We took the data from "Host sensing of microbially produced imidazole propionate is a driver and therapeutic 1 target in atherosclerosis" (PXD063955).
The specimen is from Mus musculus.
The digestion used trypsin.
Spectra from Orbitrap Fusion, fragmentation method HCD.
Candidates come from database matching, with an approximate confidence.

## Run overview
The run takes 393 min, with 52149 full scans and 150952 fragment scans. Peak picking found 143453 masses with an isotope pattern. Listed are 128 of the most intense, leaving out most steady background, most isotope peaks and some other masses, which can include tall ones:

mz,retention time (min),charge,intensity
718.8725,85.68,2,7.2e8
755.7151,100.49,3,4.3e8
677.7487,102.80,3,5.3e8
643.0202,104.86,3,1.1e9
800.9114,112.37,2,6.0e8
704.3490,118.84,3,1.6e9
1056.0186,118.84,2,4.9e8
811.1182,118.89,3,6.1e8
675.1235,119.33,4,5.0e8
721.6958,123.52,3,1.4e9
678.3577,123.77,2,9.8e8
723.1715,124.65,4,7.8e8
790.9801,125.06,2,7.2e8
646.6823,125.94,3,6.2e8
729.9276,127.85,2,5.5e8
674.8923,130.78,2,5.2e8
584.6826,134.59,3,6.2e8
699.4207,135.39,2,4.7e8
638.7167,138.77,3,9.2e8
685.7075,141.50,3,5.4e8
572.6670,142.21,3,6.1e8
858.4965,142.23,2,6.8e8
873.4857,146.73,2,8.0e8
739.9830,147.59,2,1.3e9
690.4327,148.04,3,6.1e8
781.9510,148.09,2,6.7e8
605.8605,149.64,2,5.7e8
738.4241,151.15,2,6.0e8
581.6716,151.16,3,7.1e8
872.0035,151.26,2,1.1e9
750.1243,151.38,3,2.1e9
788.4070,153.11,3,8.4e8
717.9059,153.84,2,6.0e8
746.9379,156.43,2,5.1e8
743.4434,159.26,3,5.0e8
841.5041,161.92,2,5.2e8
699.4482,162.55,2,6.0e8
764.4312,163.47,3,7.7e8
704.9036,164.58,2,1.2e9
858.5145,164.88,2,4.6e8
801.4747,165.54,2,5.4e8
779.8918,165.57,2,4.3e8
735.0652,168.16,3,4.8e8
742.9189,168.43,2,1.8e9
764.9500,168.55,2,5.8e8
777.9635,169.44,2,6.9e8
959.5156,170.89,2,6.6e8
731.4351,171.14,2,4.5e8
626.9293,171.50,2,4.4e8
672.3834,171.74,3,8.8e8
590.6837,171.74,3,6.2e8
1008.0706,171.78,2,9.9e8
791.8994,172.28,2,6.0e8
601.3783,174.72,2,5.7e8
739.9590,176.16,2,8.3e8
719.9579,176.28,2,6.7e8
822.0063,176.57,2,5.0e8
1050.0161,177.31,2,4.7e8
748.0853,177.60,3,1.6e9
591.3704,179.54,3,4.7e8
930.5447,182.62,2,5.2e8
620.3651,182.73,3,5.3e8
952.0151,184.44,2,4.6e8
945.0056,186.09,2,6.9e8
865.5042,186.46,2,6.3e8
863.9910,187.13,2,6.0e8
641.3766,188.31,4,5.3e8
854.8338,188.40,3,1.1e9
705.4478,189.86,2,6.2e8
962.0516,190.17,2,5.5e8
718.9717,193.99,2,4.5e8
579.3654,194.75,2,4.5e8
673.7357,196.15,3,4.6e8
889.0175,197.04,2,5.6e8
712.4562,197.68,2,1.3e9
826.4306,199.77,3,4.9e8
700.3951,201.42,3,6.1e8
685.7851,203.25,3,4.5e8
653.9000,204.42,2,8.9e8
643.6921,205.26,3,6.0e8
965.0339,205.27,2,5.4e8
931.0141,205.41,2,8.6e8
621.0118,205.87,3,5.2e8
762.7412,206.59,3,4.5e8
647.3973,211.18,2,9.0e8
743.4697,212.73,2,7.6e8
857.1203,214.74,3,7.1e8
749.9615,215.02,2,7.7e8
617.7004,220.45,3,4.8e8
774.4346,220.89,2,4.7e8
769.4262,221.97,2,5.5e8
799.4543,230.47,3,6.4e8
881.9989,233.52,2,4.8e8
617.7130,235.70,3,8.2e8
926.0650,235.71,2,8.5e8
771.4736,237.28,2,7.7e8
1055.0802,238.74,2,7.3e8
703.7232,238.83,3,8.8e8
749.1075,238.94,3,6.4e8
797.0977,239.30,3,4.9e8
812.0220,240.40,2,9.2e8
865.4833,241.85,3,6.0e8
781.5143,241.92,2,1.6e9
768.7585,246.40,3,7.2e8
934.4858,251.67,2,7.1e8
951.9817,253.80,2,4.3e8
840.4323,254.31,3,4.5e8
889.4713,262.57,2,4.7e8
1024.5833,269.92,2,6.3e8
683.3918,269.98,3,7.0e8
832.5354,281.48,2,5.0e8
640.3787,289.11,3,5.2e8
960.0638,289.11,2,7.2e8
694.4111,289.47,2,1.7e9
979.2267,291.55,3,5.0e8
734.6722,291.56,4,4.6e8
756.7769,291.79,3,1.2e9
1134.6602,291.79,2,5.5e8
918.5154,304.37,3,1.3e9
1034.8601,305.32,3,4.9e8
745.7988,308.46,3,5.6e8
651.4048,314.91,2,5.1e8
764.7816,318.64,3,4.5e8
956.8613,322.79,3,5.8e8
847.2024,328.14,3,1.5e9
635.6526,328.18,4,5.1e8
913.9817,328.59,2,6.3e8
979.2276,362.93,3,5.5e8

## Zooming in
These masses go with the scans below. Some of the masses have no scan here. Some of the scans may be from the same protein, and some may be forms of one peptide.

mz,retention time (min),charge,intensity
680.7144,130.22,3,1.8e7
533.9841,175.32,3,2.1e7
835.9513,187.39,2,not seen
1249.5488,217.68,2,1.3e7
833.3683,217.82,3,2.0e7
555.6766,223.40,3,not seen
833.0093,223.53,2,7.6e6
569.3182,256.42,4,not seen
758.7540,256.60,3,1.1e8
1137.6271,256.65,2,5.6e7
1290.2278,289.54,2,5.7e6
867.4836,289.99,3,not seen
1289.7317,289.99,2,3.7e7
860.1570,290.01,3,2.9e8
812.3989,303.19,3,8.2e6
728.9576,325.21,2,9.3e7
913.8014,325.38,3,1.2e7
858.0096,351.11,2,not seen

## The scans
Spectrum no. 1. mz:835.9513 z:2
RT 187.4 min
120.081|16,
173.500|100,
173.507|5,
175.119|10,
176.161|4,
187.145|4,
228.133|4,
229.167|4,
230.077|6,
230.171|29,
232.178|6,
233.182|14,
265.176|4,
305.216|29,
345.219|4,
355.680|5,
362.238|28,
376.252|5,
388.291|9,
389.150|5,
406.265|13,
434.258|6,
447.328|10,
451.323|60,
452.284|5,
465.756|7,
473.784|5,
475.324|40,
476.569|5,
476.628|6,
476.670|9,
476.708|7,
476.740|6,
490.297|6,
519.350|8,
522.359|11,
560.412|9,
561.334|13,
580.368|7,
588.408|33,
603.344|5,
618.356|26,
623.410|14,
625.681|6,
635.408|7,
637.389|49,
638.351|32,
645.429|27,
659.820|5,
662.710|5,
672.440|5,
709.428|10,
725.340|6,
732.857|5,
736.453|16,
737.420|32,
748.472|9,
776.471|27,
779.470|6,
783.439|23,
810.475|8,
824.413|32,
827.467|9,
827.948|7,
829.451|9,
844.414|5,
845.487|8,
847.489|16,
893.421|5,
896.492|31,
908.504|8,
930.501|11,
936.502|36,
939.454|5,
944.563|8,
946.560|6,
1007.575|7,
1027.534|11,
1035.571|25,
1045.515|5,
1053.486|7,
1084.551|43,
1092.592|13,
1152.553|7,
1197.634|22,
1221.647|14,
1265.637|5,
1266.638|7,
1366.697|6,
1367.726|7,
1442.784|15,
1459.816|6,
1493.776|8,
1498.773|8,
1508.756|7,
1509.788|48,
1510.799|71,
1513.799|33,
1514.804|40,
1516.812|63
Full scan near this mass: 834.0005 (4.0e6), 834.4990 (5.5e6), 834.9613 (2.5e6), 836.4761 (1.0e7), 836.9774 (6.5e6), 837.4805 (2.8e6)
Interpreted peaks: 175.119 is y1 | 725.340 is y6 | 824.413 is y7 | 1053.486 is y9 | 1152.553 is y10 | 1265.637 is y11 | 406.265 is b1 | 519.350 is b2 | 847.489 is b5 | 946.560 is b6 | 120.081 is Imm-F | 305.216 is cleaved tag | 1266.638 is y11 13C
Interpretation: (+304.21)-TIVNDVFQGSMR
Reliability: very likely, 90%
Not ruled out: n/a
Further peaks fit a co-eluting peptide: (+304.21)-GLLGMC(+57.02)VGEK(+304.21), 2+, precursor 836.48. Ions: 451.323 is y1 | 475.324 is b2 | 580.368 is y2 | 588.408 is b3 | 637.389 is y3 | 645.429 is b4 | 736.453 is y4 | 776.471 is b5 | 896.492 is y5 | 936.502 is b6 | 1027.534 is y6 | 1035.571 is b7 | 1084.551 is y7 | 1092.592 is b8 | 1197.634 is y8

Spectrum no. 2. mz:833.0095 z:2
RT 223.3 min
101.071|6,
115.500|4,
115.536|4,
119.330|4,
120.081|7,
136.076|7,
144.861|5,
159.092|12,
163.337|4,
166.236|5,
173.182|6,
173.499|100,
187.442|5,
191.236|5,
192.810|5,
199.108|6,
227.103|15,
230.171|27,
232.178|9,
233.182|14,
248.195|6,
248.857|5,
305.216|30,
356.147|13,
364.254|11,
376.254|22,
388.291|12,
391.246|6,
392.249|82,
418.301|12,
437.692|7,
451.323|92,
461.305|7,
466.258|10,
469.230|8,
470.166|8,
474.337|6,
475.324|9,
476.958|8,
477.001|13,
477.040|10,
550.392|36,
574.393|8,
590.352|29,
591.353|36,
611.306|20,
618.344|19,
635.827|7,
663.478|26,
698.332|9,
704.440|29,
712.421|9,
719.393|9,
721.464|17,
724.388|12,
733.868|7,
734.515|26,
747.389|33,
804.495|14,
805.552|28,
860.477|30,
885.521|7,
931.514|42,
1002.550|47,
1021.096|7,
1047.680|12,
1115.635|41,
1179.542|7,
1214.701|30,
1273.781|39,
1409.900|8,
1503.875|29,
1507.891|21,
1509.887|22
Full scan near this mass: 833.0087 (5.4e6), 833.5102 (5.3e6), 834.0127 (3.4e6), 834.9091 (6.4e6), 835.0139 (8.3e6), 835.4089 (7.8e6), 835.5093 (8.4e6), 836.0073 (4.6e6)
Interpreted peaks: 451.323 is y1 | 550.392 is y2 | 663.478 is y3 | 734.515 is y4 | 805.552 is y5 | 1047.680 is y7 | 1273.781 is y9 | 392.249 is b1 | 618.344 is b3 | 747.389 is b4 | 860.477 is b5 | 931.514 is b6 | 1002.550 is b7 | 1115.635 is b8 | 1214.701 is b9 | 364.254 is a1 | 461.305 is a2 | 590.352 is a3 | 719.393 is a4 | 199.108 is int PE-CO | 227.103 is int PE | 356.147 is int PEE | 469.230 is int PEEL | 611.306 is int PEELAA | 305.216 is cleaved tag
Interpretation: (+304.21)-SPEELAALVK(+304.21)
Reliability: near certain, 99%
Not ruled out: n/a

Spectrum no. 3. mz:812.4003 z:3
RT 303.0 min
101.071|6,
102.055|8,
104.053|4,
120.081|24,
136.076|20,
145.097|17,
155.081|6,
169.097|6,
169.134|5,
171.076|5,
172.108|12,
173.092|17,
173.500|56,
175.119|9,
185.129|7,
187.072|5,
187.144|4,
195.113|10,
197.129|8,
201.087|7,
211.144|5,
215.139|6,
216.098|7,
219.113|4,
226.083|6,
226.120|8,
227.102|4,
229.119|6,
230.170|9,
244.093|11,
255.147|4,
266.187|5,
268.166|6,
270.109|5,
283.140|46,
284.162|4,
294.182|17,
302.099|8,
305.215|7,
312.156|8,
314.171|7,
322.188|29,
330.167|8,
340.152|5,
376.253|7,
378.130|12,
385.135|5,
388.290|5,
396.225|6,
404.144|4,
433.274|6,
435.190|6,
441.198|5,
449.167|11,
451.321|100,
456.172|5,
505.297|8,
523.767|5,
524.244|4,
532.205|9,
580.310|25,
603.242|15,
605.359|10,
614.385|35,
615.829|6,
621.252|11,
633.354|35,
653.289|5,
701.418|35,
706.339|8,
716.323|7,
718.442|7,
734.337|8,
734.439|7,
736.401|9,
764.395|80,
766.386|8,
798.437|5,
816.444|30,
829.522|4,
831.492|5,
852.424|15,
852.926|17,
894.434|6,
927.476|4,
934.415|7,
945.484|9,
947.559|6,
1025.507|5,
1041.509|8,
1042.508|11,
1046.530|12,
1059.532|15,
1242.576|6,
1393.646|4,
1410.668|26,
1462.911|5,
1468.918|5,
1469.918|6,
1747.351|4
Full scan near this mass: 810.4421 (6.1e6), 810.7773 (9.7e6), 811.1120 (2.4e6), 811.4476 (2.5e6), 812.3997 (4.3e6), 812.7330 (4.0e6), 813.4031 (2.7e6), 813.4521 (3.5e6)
Interpreted peaks: 451.321 is y1 | 614.385 is y2 | 701.418 is y3 | 816.444 is y4 | 945.484 is y5 | 1059.532 is y6 | 173.092 is b2 | 435.190 is b4 | 621.252 is b6 | 734.337 is b7 | 934.415 is b9 | 798.437 is y4-H2O | 927.476 is y5-H2O | 1041.509 is y6-H2O | 1042.508 is y6-NH3 | 155.081 is b2-H2O | 532.205 is b5-H2O | 603.242 is b6-H2O | 716.323 is b7-H2O | 145.097 is a2 | 706.339 is a7 | 302.099 is int DDA | 312.156 is int LDT-H2O | 314.171 is int IAE | 330.167 is int LDT | 378.130 is int FDD | 449.167 is int AFDD | 102.055 is Imm-E | 120.081 is Imm-F | 136.076 is Imm-Y | 305.215 is cleaved tag
Interpretation: TAFDDAIAELDTLNEDSYK(+304.21)
Reliability: near certain, 99%
Not ruled out: n/a

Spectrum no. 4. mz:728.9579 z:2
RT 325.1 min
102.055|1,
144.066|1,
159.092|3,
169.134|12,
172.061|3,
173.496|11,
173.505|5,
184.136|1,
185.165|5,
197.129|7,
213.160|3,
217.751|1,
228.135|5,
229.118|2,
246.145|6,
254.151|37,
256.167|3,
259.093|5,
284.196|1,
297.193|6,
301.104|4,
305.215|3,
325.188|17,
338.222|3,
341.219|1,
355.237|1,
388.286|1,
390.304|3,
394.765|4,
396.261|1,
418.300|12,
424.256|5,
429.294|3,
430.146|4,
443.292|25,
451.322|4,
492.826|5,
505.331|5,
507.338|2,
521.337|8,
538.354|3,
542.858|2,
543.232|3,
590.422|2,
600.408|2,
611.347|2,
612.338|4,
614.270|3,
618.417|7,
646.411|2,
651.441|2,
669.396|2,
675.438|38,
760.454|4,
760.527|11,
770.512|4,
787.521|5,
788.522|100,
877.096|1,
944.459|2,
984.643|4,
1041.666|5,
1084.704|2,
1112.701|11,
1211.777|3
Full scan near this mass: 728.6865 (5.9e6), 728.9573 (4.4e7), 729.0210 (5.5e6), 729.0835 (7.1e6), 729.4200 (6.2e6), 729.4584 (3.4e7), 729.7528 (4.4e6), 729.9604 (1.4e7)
Interpreted peaks: 246.145 is y2 | 669.396 is y7 | 418.300 is b1 | 505.331 is b2 | 618.417 is b3 | 675.438 is b4 | 788.522 is b5 | 984.643 is b7 | 1041.666 is b8 | 1112.701 is b9 | 1211.777 is b10 | 228.135 is y2-H2O | 229.118 is y2-NH3 | 600.408 is b3-H2O | 770.512 is b5-H2O | 390.304 is a1 | 590.422 is a3 | 760.527 is a5 | 1084.704 is a9 | 169.134 is int PV-CO | 185.165 is int VI-CO | 197.129 is int PV | 213.160 is int VI | 254.151 is int PVG | 284.196 is int LGL | 325.188 is int PVGA | 341.219 is int GAVI | 424.256 is int PVGAV | 305.215 is cleaved tag
Interpretation: (+304.21)-ISLGLPVGAVIN
Reliability: near certain, 99%
Not ruled out: n/a

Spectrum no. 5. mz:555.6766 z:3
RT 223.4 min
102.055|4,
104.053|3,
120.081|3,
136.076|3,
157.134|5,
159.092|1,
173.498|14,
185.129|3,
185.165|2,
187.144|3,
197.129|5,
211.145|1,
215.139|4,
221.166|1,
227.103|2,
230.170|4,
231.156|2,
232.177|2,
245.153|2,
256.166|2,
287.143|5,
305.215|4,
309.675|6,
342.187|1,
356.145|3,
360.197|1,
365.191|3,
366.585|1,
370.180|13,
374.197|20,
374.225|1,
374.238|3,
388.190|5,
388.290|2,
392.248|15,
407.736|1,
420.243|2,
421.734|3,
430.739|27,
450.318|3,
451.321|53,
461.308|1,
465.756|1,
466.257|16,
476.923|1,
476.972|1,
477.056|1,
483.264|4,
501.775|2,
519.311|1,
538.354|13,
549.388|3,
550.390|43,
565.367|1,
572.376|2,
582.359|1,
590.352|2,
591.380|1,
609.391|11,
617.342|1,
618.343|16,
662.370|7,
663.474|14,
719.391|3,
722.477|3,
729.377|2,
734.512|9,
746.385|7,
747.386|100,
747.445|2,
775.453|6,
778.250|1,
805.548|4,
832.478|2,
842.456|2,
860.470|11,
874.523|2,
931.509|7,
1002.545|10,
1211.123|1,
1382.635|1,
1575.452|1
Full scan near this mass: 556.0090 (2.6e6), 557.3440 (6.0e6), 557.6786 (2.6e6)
Same neutral mass as scan 2, in a different charge state and at about the same time. Shared peaks include that scan's b5, b6, b7, y1, y2, y3, y4 and y5.
Interpreted peaks: 451.321 is y1 | 550.390 is y2 | 663.474 is y3 | 734.512 is y4 | 805.548 is y5 | 392.248 is b1 | 618.343 is b3 | 747.386 is b4 | 860.470 is b5 | 931.509 is b6 | 1002.545 is b7 | 729.377 is b4-H2O | 842.456 is b5-H2O | 461.308 is a2 | 590.352 is a3 | 719.391 is a4 | 832.478 is a5 | 157.134 is int LA-CO | 185.129 is int LA | 227.103 is int PE | 256.166 is int LAA | 356.145 is int PEE | 102.055 is Imm-E | 305.215 is cleaved tag
Interpretation: (+304.21)-SPEELAALVK(+304.21)
Reliability: near certain, 99%
Not ruled out: n/a

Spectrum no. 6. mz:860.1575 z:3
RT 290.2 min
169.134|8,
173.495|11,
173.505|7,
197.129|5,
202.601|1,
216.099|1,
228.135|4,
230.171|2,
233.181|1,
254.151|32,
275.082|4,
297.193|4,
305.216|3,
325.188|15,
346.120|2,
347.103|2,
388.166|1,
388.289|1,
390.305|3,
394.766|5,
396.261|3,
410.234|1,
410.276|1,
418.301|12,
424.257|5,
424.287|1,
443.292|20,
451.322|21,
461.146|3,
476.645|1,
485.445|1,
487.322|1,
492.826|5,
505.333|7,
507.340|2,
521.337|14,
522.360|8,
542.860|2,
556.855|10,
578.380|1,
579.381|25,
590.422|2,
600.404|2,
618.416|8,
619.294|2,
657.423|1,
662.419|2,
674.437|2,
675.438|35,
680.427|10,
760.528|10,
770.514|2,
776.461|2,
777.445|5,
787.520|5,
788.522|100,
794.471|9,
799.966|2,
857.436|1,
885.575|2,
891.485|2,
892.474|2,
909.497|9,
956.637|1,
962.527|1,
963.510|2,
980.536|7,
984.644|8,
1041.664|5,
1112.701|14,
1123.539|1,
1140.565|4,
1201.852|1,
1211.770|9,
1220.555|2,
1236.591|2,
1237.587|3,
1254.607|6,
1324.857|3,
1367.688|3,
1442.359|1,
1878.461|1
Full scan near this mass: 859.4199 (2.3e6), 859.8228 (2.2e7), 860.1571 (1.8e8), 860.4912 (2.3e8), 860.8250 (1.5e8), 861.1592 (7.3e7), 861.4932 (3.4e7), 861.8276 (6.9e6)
Against scan 4, the neutral mass is about 1121.55 Da heavier. Recurring here: scan 4's b2, b3, b4, b5, b7, b8, b9 and b10. Shifted by that mass: that scan's y2 to 1367.688 (y10 here).
Interpreted peaks: 451.322 is y1 | 522.360 is y2 | 579.381 is y3 | 680.427 is y4 | 794.471 is y5 | 909.497 is y6 | 980.536 is y7 | 1140.565 is y8 | 1254.607 is y9 | 1367.688 is y10 | 418.301 is b1 | 505.333 is b2 | 618.416 is b3 | 675.438 is b4 | 788.522 is b5 | 885.575 is b6 | 984.644 is b7 | 1041.664 is b8 | 1112.701 is b9 | 1211.770 is b10 | 1324.857 is b11 | 662.419 is y4-H2O | 776.461 is y5-H2O | 777.445 is y5-NH3 | 891.485 is y6-H2O | 892.474 is y6-NH3 | 962.527 is y7-H2O | 963.510 is y7-NH3 | 1123.539 is y8-NH3 | 1236.591 is y9-H2O | 1237.587 is y9-NH3 | 619.294 is y9-NH3 2+ | 487.322 is b2-H2O | 600.404 is b3-H2O | 657.423 is b4-H2O | 770.514 is b5-H2O | 390.305 is a1 | 590.422 is a3 | 760.528 is a5 | 169.134 is int PV-CO | 197.129 is int PV | 216.099 is int NT | 228.135 is int IN | 254.151 is int PVG | 275.082 is int NC(+57.02) | 325.188 is int PVGA | 346.120 is int NC(+57.02)A | 347.103 is int C(+57.02)AD | 388.166 is int INC(+57.02) | 424.257 is int PVGAV | 461.146 is int NC(+57.02)AD | 305.216 is cleaved tag
Interpretation: (+304.21)-ISLGLPVGAVINC(+57.02)ADNTGAK(+304.21)
Reliability: near certain, 99%
Not ruled out: n/a

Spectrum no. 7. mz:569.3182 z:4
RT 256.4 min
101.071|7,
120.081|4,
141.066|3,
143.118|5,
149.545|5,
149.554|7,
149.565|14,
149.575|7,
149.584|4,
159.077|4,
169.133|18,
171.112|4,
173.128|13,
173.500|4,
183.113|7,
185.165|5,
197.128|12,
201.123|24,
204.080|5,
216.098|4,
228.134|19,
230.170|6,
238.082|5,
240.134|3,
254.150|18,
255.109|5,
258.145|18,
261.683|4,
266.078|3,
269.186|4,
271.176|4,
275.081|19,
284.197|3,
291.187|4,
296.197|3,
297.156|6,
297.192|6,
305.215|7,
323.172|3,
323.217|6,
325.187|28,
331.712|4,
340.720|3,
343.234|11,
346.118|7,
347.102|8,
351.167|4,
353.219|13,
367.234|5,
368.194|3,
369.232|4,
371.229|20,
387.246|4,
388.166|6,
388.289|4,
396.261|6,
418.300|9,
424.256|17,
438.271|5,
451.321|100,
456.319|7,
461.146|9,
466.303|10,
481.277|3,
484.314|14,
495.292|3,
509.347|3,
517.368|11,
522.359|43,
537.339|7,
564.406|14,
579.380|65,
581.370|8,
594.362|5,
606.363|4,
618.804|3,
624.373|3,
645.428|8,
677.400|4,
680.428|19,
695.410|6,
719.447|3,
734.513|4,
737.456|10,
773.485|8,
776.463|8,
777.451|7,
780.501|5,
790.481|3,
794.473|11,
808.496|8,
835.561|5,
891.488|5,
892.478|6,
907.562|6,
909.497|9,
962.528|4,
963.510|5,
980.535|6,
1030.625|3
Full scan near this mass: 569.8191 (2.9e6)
Relative to scan 6, this peptide measures about 304.21 Da lighter. The peaks in common include that scan's y1, y2, y3, y5, y6 and y7. Shifted by that mass: scan 6's b2 to 201.123, b4 to 371.229, b5 to 484.314, b6 to 581.370, b8 to 737.456.
Interpreted peaks: 451.321 is y1 | 522.359 is y2 | 261.683 is y2 2+ | 579.380 is y3 | 340.720 is y4 2+ | 794.473 is y5 | 909.497 is y6 | 980.535 is y7 | 201.123 is b2 | 371.229 is b4 | 484.314 is b5 | 581.370 is b6 | 737.456 is b8 | 808.496 is b9 | 907.562 is b10 | 331.712 is y4-H2O 2+ | 776.463 is y5-H2O | 777.451 is y5-NH3 | 891.488 is y6-H2O | 892.478 is y6-NH3 | 962.528 is y7-H2O | 963.510 is y7-NH3 | 618.804 is y9-H2O 2+ | 183.113 is b2-H2O | 296.197 is b3-H2O | 353.219 is b4-H2O | 466.303 is b5-H2O | 719.447 is b8-H2O | 790.481 is b9-H2O | 173.128 is a2 | 343.234 is a4 | 456.319 is a5 | 780.501 is a9 | 141.066 is int TG-H2O | 143.118 is int LG-CO | 159.077 is int TG | 169.133 is int PV-CO | 171.112 is int LG | 197.128 is int PV | 216.098 is int NT | 228.134 is int IN | 240.134 is int SLG-H2O | 254.150 is int PVG | 258.145 is int SLG | 275.081 is int NC(+57.02) | 284.197 is int LGL | 325.187 is int PVGA | 346.118 is int NC(+57.02)A | 347.102 is int C(+57.02)AD | 367.234 is int GLPV | 388.166 is int INC(+57.02) | 424.256 is int PVGAV | 461.146 is int NC(+57.02)AD | 537.339 is int PVGAVI | 305.215 is cleaved tag
Interpretation: ISLGLPVGAVINC(+57.02)ADNTGAK(+304.21)
Reliability: near certain, 99%
Not ruled out: n/a

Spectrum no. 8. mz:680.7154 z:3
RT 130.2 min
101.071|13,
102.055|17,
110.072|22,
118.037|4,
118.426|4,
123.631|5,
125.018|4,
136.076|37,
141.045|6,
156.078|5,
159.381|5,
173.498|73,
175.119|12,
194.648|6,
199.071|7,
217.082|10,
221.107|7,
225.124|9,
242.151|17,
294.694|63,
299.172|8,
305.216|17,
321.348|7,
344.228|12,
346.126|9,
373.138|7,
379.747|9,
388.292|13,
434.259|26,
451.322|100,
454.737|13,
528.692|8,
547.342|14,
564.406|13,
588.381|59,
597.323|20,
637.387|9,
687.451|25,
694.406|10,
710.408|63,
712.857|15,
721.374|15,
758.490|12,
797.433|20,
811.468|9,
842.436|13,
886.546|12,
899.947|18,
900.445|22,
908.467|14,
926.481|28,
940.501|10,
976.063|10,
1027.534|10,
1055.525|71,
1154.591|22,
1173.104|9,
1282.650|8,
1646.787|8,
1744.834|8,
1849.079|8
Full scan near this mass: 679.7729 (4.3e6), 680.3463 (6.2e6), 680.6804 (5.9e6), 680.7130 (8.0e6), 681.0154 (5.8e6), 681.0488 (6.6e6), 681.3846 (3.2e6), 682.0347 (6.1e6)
Interpreted peaks: 451.322 is y1 | 588.381 is y2 | 294.694 is y2 2+ | 687.451 is y3 | 344.228 is y3 2+ | 758.490 is y4 | 379.747 is y4 2+ | 886.546 is y5 | 434.259 is b1 | 597.323 is b2 | 710.408 is b3 | 797.433 is b4 | 926.481 is b5 | 1055.525 is b6 | 1154.591 is b7 | 1282.650 is b8 | 908.467 is b5-H2O | 1027.534 is a6 | 199.071 is int SE-H2O | 217.082 is int SE | 299.172 is int VQA | 346.126 is int SEE | 101.071 is Imm-Q | 102.055 is Imm-E | 110.072 is Imm-H | 136.076 is Imm-Y | 305.216 is cleaved tag
Interpretation: (+304.21)-EYLSEEVQAVHK(+304.21)
Reliability: near certain, 99%
Not ruled out: n/a

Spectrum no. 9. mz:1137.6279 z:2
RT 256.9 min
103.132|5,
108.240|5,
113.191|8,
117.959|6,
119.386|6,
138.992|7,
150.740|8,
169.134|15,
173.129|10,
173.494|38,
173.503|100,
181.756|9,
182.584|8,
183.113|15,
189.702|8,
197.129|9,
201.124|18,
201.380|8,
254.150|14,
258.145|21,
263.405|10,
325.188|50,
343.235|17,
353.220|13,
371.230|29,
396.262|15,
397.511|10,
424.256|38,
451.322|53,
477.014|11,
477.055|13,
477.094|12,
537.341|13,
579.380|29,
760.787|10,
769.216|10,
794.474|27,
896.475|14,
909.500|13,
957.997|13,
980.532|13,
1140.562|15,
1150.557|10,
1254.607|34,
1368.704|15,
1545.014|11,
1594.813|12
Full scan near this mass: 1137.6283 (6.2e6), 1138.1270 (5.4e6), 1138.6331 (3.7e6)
Same neutral mass as scan 7, in a different charge state. Recurring here: scan 7's b2, b4, y1, y3, y5, y6 and y7.
Interpreted peaks: 451.322 is y1 | 579.380 is y3 | 794.474 is y5 | 909.500 is y6 | 980.532 is y7 | 1140.562 is y8 | 1254.607 is y9 | 201.124 is b2 | 371.230 is b4 | 1594.813 is b16 | 183.113 is b2-H2O | 353.220 is b4-H2O | 173.129 is a2 | 343.235 is a4 | 254.150 is int PVG | 258.145 is int SLG | 325.188 is int PVGA | 424.256 is int PVGAV | 537.341 is int PVGAVI
Interpretation: ISLGLPVGAVINC(+57.02)ADNTGAK(+304.21)
Reliability: near certain, 99%
Not ruled out: n/a

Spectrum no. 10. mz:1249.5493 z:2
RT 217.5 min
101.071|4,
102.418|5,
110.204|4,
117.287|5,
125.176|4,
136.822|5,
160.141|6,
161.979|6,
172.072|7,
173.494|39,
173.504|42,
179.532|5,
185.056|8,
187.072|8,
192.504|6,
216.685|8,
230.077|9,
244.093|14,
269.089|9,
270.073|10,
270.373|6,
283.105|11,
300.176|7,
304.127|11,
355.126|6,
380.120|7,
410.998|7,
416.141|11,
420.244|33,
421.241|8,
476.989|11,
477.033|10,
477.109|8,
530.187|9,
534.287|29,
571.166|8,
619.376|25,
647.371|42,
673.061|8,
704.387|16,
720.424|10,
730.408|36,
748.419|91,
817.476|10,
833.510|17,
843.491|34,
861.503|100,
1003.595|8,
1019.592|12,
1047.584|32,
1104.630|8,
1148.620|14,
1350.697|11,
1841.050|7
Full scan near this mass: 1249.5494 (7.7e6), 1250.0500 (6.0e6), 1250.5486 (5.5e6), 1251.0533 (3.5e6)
Interpreted peaks: 304.127 is y3 | 420.244 is b1 | 534.287 is b2 | 647.371 is b3 | 748.419 is b4 | 861.503 is b5 | 1047.584 is b6 | 1350.697 is b9 | 230.077 is y2-NH3 | 416.141 is y4-NH3 | 530.187 is y6-NH3 | 730.408 is b4-H2O | 843.491 is b5-H2O | 619.376 is a3 | 720.424 is a4 | 833.510 is a5 | 1019.592 is a6 | 172.072 is int GN | 187.072 is int GE | 244.093 is int DQ | 101.071 is Imm-Q
Interpretation: (+304.21)-DNLTLWTSDQQDDDGGEGNN
Reliability: very likely, 90%
Not ruled out: n/a

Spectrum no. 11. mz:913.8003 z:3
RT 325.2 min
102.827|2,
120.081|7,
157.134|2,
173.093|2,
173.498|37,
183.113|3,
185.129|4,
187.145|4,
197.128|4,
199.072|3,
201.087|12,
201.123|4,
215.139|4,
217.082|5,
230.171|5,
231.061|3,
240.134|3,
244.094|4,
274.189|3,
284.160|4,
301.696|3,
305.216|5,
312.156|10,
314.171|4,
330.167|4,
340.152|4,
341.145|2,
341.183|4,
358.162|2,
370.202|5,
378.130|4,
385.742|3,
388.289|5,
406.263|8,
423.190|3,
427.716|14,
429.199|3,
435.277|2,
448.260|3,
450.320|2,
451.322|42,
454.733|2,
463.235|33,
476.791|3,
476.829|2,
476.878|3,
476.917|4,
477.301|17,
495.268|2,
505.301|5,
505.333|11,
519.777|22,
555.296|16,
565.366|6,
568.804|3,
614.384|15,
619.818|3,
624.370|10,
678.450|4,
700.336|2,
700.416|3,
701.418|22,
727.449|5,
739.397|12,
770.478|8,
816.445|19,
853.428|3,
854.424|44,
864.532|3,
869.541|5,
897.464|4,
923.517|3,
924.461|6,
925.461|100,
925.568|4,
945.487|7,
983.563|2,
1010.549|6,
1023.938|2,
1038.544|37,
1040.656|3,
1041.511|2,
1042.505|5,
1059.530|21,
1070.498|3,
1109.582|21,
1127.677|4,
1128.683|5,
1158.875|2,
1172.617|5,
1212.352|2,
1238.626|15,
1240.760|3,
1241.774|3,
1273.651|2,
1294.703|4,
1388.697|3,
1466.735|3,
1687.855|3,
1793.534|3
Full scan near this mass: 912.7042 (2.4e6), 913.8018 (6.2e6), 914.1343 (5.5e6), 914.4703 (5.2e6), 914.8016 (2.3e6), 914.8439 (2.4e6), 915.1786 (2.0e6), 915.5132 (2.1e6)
Compared with scan 3, the neutral mass is about 304.20 Da heavier. Shared peaks include scan 3's y1, y2, y3, y4, y5 and y6. Shifted by that mass: scan 3's b2 to 477.301, b4 to 739.397, b6 to 925.461, b7 to 1038.544, b9 to 1238.626.
Interpreted peaks: 451.322 is y1 | 614.384 is y2 | 701.418 is y3 | 816.445 is y4 | 945.487 is y5 | 1059.530 is y6 | 1172.617 is y7 | 1388.697 is y9 | 406.263 is b1 | 477.301 is b2 | 624.370 is b3 | 739.397 is b4 | 854.424 is b5 | 925.461 is b6 | 1038.544 is b7 | 1109.582 is b8 | 1238.626 is b9 | 1466.735 is b11 | 1041.511 is y6-H2O | 1042.505 is y6-NH3 | 897.464 is a6 | 1010.549 is a7 | 157.134 is int AI-CO | 173.093 is int AE-CO | 185.129 is int AI | 187.145 is int TL-CO | 197.128 is int TL-H2O | 199.072 is int DT-H2O | 201.087 is int AE | 215.139 is int TL | 217.082 is int DT | 231.061 is int DD | 244.094 is int NE | 312.156 is int LDT-H2O | 314.171 is int IAE | 330.167 is int LDT | 340.152 is int ELD-H2O | 358.162 is int ELD | 378.130 is int FDD | 429.199 is int AELD | 120.081 is Imm-F | 305.216 is cleaved tag
Interpretation: (+304.21)-TAFDDAIAELDTLNEDSYK(+304.21)
Reliability: near certain, 99%
Not ruled out: n/a

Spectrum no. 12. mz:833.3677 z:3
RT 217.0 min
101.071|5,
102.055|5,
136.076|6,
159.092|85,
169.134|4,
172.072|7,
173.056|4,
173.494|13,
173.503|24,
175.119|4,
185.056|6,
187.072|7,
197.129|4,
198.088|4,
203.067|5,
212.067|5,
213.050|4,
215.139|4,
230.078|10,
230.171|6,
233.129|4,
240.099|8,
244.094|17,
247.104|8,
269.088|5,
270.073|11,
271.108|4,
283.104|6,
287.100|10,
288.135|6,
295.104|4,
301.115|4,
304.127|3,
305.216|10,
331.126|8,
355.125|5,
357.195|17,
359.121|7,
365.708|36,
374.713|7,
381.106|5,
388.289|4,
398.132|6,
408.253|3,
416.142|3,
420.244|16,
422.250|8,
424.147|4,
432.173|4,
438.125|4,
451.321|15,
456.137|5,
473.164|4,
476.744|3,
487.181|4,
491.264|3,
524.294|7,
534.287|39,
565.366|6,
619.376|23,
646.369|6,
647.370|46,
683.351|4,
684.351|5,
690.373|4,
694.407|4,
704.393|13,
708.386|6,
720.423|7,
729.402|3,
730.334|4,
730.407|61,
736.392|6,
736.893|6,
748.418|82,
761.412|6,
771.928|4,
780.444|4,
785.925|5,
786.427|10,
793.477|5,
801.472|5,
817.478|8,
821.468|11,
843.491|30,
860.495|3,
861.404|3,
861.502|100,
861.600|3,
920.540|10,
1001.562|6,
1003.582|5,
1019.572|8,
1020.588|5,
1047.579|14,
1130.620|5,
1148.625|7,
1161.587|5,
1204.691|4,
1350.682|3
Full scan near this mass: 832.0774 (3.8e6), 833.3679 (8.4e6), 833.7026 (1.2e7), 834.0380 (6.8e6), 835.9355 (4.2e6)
The same neutral mass as scan 10, in a different charge state. The peaks in common include that scan's b1, b2, b3, b4, b5, b6, b9 and y3.
Interpreted peaks: 247.104 is y2 | 304.127 is y3 | 420.244 is b1 | 534.287 is b2 | 647.370 is b3 | 748.418 is b4 | 861.502 is b5 | 1047.579 is b6 | 1148.625 is b7 | 1350.682 is b9 | 230.078 is y2-NH3 | 287.100 is y3-NH3 | 416.142 is y4-NH3 | 473.164 is y5-NH3 | 730.407 is b4-H2O | 843.491 is b5-H2O | 1130.620 is b7-H2O | 619.376 is a3 | 720.423 is a4 | 172.072 is int GN | 173.056 is int DG | 185.056 is int SD-H2O | 187.072 is int GE | 197.129 is int LT-H2O | 203.067 is int SD | 215.139 is int LT | 244.094 is int DQ | 283.104 is int EGN-H2O | 288.135 is int WT | 301.115 is int EGN | 331.126 is int SDQ | 359.121 is int QDD | 432.173 is int TSDQ | 487.181 is int DQQD | 101.071 is Imm-Q | 102.055 is Imm-E | 159.092 is Imm-W | 305.216 is cleaved tag
Interpretation: (+304.21)-DNLTLWTSDQQDDDGGEGNN
Reliability: near certain, 99%
Not ruled out: n/a

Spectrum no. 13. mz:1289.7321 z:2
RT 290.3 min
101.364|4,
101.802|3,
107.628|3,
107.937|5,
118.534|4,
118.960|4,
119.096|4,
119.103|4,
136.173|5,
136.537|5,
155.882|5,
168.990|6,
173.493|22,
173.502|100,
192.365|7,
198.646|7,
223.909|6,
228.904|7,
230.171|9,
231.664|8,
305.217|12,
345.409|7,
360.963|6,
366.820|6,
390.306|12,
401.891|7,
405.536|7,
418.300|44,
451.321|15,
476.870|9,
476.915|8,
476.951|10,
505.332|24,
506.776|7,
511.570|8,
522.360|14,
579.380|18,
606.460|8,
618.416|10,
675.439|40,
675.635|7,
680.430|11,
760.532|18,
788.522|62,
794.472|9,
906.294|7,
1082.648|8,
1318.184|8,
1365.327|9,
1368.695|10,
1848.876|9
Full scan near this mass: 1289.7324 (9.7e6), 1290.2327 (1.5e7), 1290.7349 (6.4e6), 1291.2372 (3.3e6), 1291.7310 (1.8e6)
Same neutral mass as scan 6, in a different charge state and at about the same time. Recurring here: that scan's b3, b4, b5, y1, y2, y3, y4 and y5.
Interpreted peaks: 451.321 is y1 | 522.360 is y2 | 579.380 is y3 | 680.430 is y4 | 794.472 is y5 | 418.300 is b1 | 505.332 is b2 | 618.416 is b3 | 675.439 is b4 | 788.522 is b5 | 390.306 is a1 | 760.532 is a5 | 305.217 is cleaved tag
Interpretation: (+304.21)-ISLGLPVGAVINC(+57.02)ADNTGAK(+304.21)
Reliability: near certain, 99%
Not ruled out: n/a

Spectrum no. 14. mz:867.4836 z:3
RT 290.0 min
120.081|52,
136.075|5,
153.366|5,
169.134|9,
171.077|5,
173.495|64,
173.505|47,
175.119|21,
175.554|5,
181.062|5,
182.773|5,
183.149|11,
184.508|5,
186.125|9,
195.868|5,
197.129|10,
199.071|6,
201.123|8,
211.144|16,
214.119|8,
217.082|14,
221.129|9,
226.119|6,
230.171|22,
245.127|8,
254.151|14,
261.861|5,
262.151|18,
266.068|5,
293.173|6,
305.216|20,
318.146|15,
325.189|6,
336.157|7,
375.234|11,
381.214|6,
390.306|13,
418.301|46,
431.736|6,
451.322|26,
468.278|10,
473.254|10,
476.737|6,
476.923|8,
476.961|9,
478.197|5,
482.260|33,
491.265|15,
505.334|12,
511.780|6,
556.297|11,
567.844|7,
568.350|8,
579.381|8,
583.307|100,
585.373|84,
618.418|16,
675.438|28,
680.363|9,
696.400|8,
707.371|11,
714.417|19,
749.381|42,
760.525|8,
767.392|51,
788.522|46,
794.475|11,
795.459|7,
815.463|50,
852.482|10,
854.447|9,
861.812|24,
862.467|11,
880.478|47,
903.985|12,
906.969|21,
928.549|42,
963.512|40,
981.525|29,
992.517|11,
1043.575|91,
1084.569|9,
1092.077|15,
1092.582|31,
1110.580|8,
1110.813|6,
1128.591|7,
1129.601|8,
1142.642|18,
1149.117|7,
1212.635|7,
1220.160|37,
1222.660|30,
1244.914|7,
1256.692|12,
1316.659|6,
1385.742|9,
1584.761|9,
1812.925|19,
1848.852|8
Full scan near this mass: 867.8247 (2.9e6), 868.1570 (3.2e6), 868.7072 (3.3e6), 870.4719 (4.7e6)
Interpreted peaks: 451.322 is y1 | 579.381 is y3 | 794.475 is y5 | 1812.925 is y15 | 906.969 is y15 2+ | 963.512 is y16 2+ | 1092.077 is y19 2+ | 418.301 is b1 | 505.334 is b2 | 618.418 is b3 | 675.438 is b4 | 788.522 is b5 | 390.306 is a1 | 760.525 is a5 | 861.812 is prec-NH3 3+ | 305.216 is cleaved tag | 1092.582 is y19 2+ 13C
Interpretation: (+304.21)-ISLGLPVGAVINC(+57.02)ADNTGAK(+304.21) and a sodium ion in place of a proton (+21.982 Da), position not fixed by the fragments
Reliability: toss-up, 40%
Not ruled out: other (toss-up, 60%)

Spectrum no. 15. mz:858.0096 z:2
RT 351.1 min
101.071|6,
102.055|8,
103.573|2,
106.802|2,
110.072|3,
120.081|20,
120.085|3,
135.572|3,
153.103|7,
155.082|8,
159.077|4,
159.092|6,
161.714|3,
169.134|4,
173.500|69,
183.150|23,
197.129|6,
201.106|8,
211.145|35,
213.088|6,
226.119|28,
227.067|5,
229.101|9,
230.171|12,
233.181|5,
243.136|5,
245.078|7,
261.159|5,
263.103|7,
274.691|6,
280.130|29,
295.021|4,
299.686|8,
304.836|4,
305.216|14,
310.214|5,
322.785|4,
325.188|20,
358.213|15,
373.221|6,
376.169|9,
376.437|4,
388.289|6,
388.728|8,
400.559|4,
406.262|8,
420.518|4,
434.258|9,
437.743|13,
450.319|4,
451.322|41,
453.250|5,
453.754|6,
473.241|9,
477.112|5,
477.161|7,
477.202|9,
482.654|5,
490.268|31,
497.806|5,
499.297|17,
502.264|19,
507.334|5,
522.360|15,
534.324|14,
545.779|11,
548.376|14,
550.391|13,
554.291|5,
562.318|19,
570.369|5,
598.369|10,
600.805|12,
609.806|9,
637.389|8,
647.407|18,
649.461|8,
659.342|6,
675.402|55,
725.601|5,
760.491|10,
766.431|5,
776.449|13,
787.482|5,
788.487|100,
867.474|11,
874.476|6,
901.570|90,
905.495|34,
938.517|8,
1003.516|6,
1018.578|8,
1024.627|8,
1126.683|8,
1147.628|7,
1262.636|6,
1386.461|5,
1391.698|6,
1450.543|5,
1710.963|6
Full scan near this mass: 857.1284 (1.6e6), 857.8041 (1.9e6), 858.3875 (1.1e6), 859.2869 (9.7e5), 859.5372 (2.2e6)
Interpreted peaks: 280.130 is y2 | 490.268 is y4 | 434.258 is b1 | 562.318 is b2 | 675.402 is b3 | 788.487 is b4 | 901.570 is b5 | 1126.683 is b7 | 263.103 is y2-NH3 | 473.241 is y4-NH3 | 406.262 is a1 | 534.324 is a2 | 647.407 is a3 | 760.491 is a4 | 310.214 is int VPL | 325.188 is int PQV | 358.213 is int PLF | 101.071 is Imm-Q | 102.055 is Imm-E | 120.081 is Imm-F | 305.216 is cleaved tag
Interpretation: (+304.21)-EQLIIPQVPLFN
Reliability: near certain, 99%
Not ruled out: n/a

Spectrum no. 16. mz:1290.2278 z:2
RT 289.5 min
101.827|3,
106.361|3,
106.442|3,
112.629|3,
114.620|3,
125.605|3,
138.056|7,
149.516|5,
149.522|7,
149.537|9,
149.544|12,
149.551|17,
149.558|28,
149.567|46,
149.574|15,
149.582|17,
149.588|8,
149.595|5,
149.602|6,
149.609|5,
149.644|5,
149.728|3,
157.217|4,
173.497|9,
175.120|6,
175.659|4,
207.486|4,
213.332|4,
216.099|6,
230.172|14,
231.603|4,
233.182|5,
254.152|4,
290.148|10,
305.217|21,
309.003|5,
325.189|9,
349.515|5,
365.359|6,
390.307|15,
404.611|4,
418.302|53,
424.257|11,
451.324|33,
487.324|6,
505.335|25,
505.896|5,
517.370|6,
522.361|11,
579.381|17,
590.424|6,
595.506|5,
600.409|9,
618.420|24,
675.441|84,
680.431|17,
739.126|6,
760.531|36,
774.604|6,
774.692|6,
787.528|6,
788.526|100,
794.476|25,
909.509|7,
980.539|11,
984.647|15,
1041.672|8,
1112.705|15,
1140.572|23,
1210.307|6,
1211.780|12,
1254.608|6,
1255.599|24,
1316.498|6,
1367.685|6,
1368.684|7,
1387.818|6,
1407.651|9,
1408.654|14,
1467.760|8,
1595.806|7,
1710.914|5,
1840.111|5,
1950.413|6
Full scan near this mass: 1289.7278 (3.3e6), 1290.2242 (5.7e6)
Against scan 6, this peptide measures about 0.99 Da heavier. Recurring here: scan 6's y1, y2, y3, y4, y5, y6, y7 and y8. Shifted by that mass: that scan's y9 to 1255.599, y10 to 1368.684.
Interpreted peaks: 451.324 is y1 | 522.361 is y2 | 579.381 is y3 | 680.431 is y4 | 794.476 is y5 | 909.509 is y6 | 980.539 is y7 | 1140.572 is y8 | 1255.599 is y9 | 1368.684 is y10 | 1467.760 is y11 | 1595.806 is y13 | 418.302 is b1 | 505.335 is b2 | 618.420 is b3 | 675.441 is b4 | 788.526 is b5 | 984.647 is b7 | 1041.672 is b8 | 1112.705 is b9 | 1211.780 is b10 | 487.324 is b2-H2O | 600.409 is b3-H2O | 390.307 is a1 | 590.424 is a3 | 760.531 is a5 | 216.099 is int NT | 254.152 is int PVG | 325.189 is int PVGA | 424.257 is int PVGAV | 305.217 is cleaved tag
Interpretation: (+304.21)-ISLGLPVGAVIN(+0.98)C(+57.02)ADNTGAK(+304.21)
Reliability: near certain, 99%
Not ruled out: n/a

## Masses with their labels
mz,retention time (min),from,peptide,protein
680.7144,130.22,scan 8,(+304.21)-EYLSEEVQAVHK(+304.21),Usp39
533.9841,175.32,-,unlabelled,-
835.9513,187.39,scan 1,(+304.21)-TIVNDVFQGSMR,Usp39
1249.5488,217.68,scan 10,(+304.21)-DNLTLWTSDQQDDDGGEGNN,Ywhag
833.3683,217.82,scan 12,(+304.21)-DNLTLWTSDQQDDDGGEGNN,Ywhag
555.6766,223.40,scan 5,(+304.21)-SPEELAALVK(+304.21),Rabggta
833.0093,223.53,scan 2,(+304.21)-SPEELAALVK(+304.21),Rabggta
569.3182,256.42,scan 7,ISLGLPVGAVINC(+57.02)ADNTGAK(+304.21),Rpl23
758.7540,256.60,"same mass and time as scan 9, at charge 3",ISLGLPVGAVINC(+57.02)ADNTGAK(+304.21),Rpl23
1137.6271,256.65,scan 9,ISLGLPVGAVINC(+57.02)ADNTGAK(+304.21),Rpl23
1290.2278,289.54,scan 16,(+304.21)-ISLGLPVGAVIN(+0.98)C(+57.02)ADNTGAK(+304.21),Rpl23
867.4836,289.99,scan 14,"(+304.21)-ISLGLPVGAVINC(+57.02)ADNTGAK(+304.21), carrying a sodium ion in place of a proton (+21.982 Da) at an undetermined site (only a guess)","Rpl23, if the peptide is right"
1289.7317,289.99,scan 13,(+304.21)-ISLGLPVGAVINC(+57.02)ADNTGAK(+304.21),Rpl23
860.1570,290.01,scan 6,(+304.21)-ISLGLPVGAVINC(+57.02)ADNTGAK(+304.21),Rpl23
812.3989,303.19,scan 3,TAFDDAIAELDTLNEDSYK(+304.21),Ywhag
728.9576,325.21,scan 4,(+304.21)-ISLGLPVGAVIN,Rpl23
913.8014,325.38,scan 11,(+304.21)-TAFDDAIAELDTLNEDSYK(+304.21),Ywhag
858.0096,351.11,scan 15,(+304.21)-EQLIIPQVPLFN,Usp39

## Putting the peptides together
- Scans 1, 8 and 15: 3 peptides of Ubiquitin carboxyl-terminal hydrolase 39 (Usp39, Q3TIX9). These scans cover residues 342-353, 405-416 and 481-492 of its 564 residues.
- Scans 3, 10, 11 and 12: 2 peptides of 14-3-3 protein gamma (Ywhag, P61982). These scans cover residues 199-217 and 228-247 of its 247 residues.
- Scans 4, 6, 7, 9, 13 and 16: 2 peptides of Large ribosomal subunit protein uL14 (Rpl23, P62830). These scans cover residues 16-35 of its 140 residues. Scan 14 may belong here too.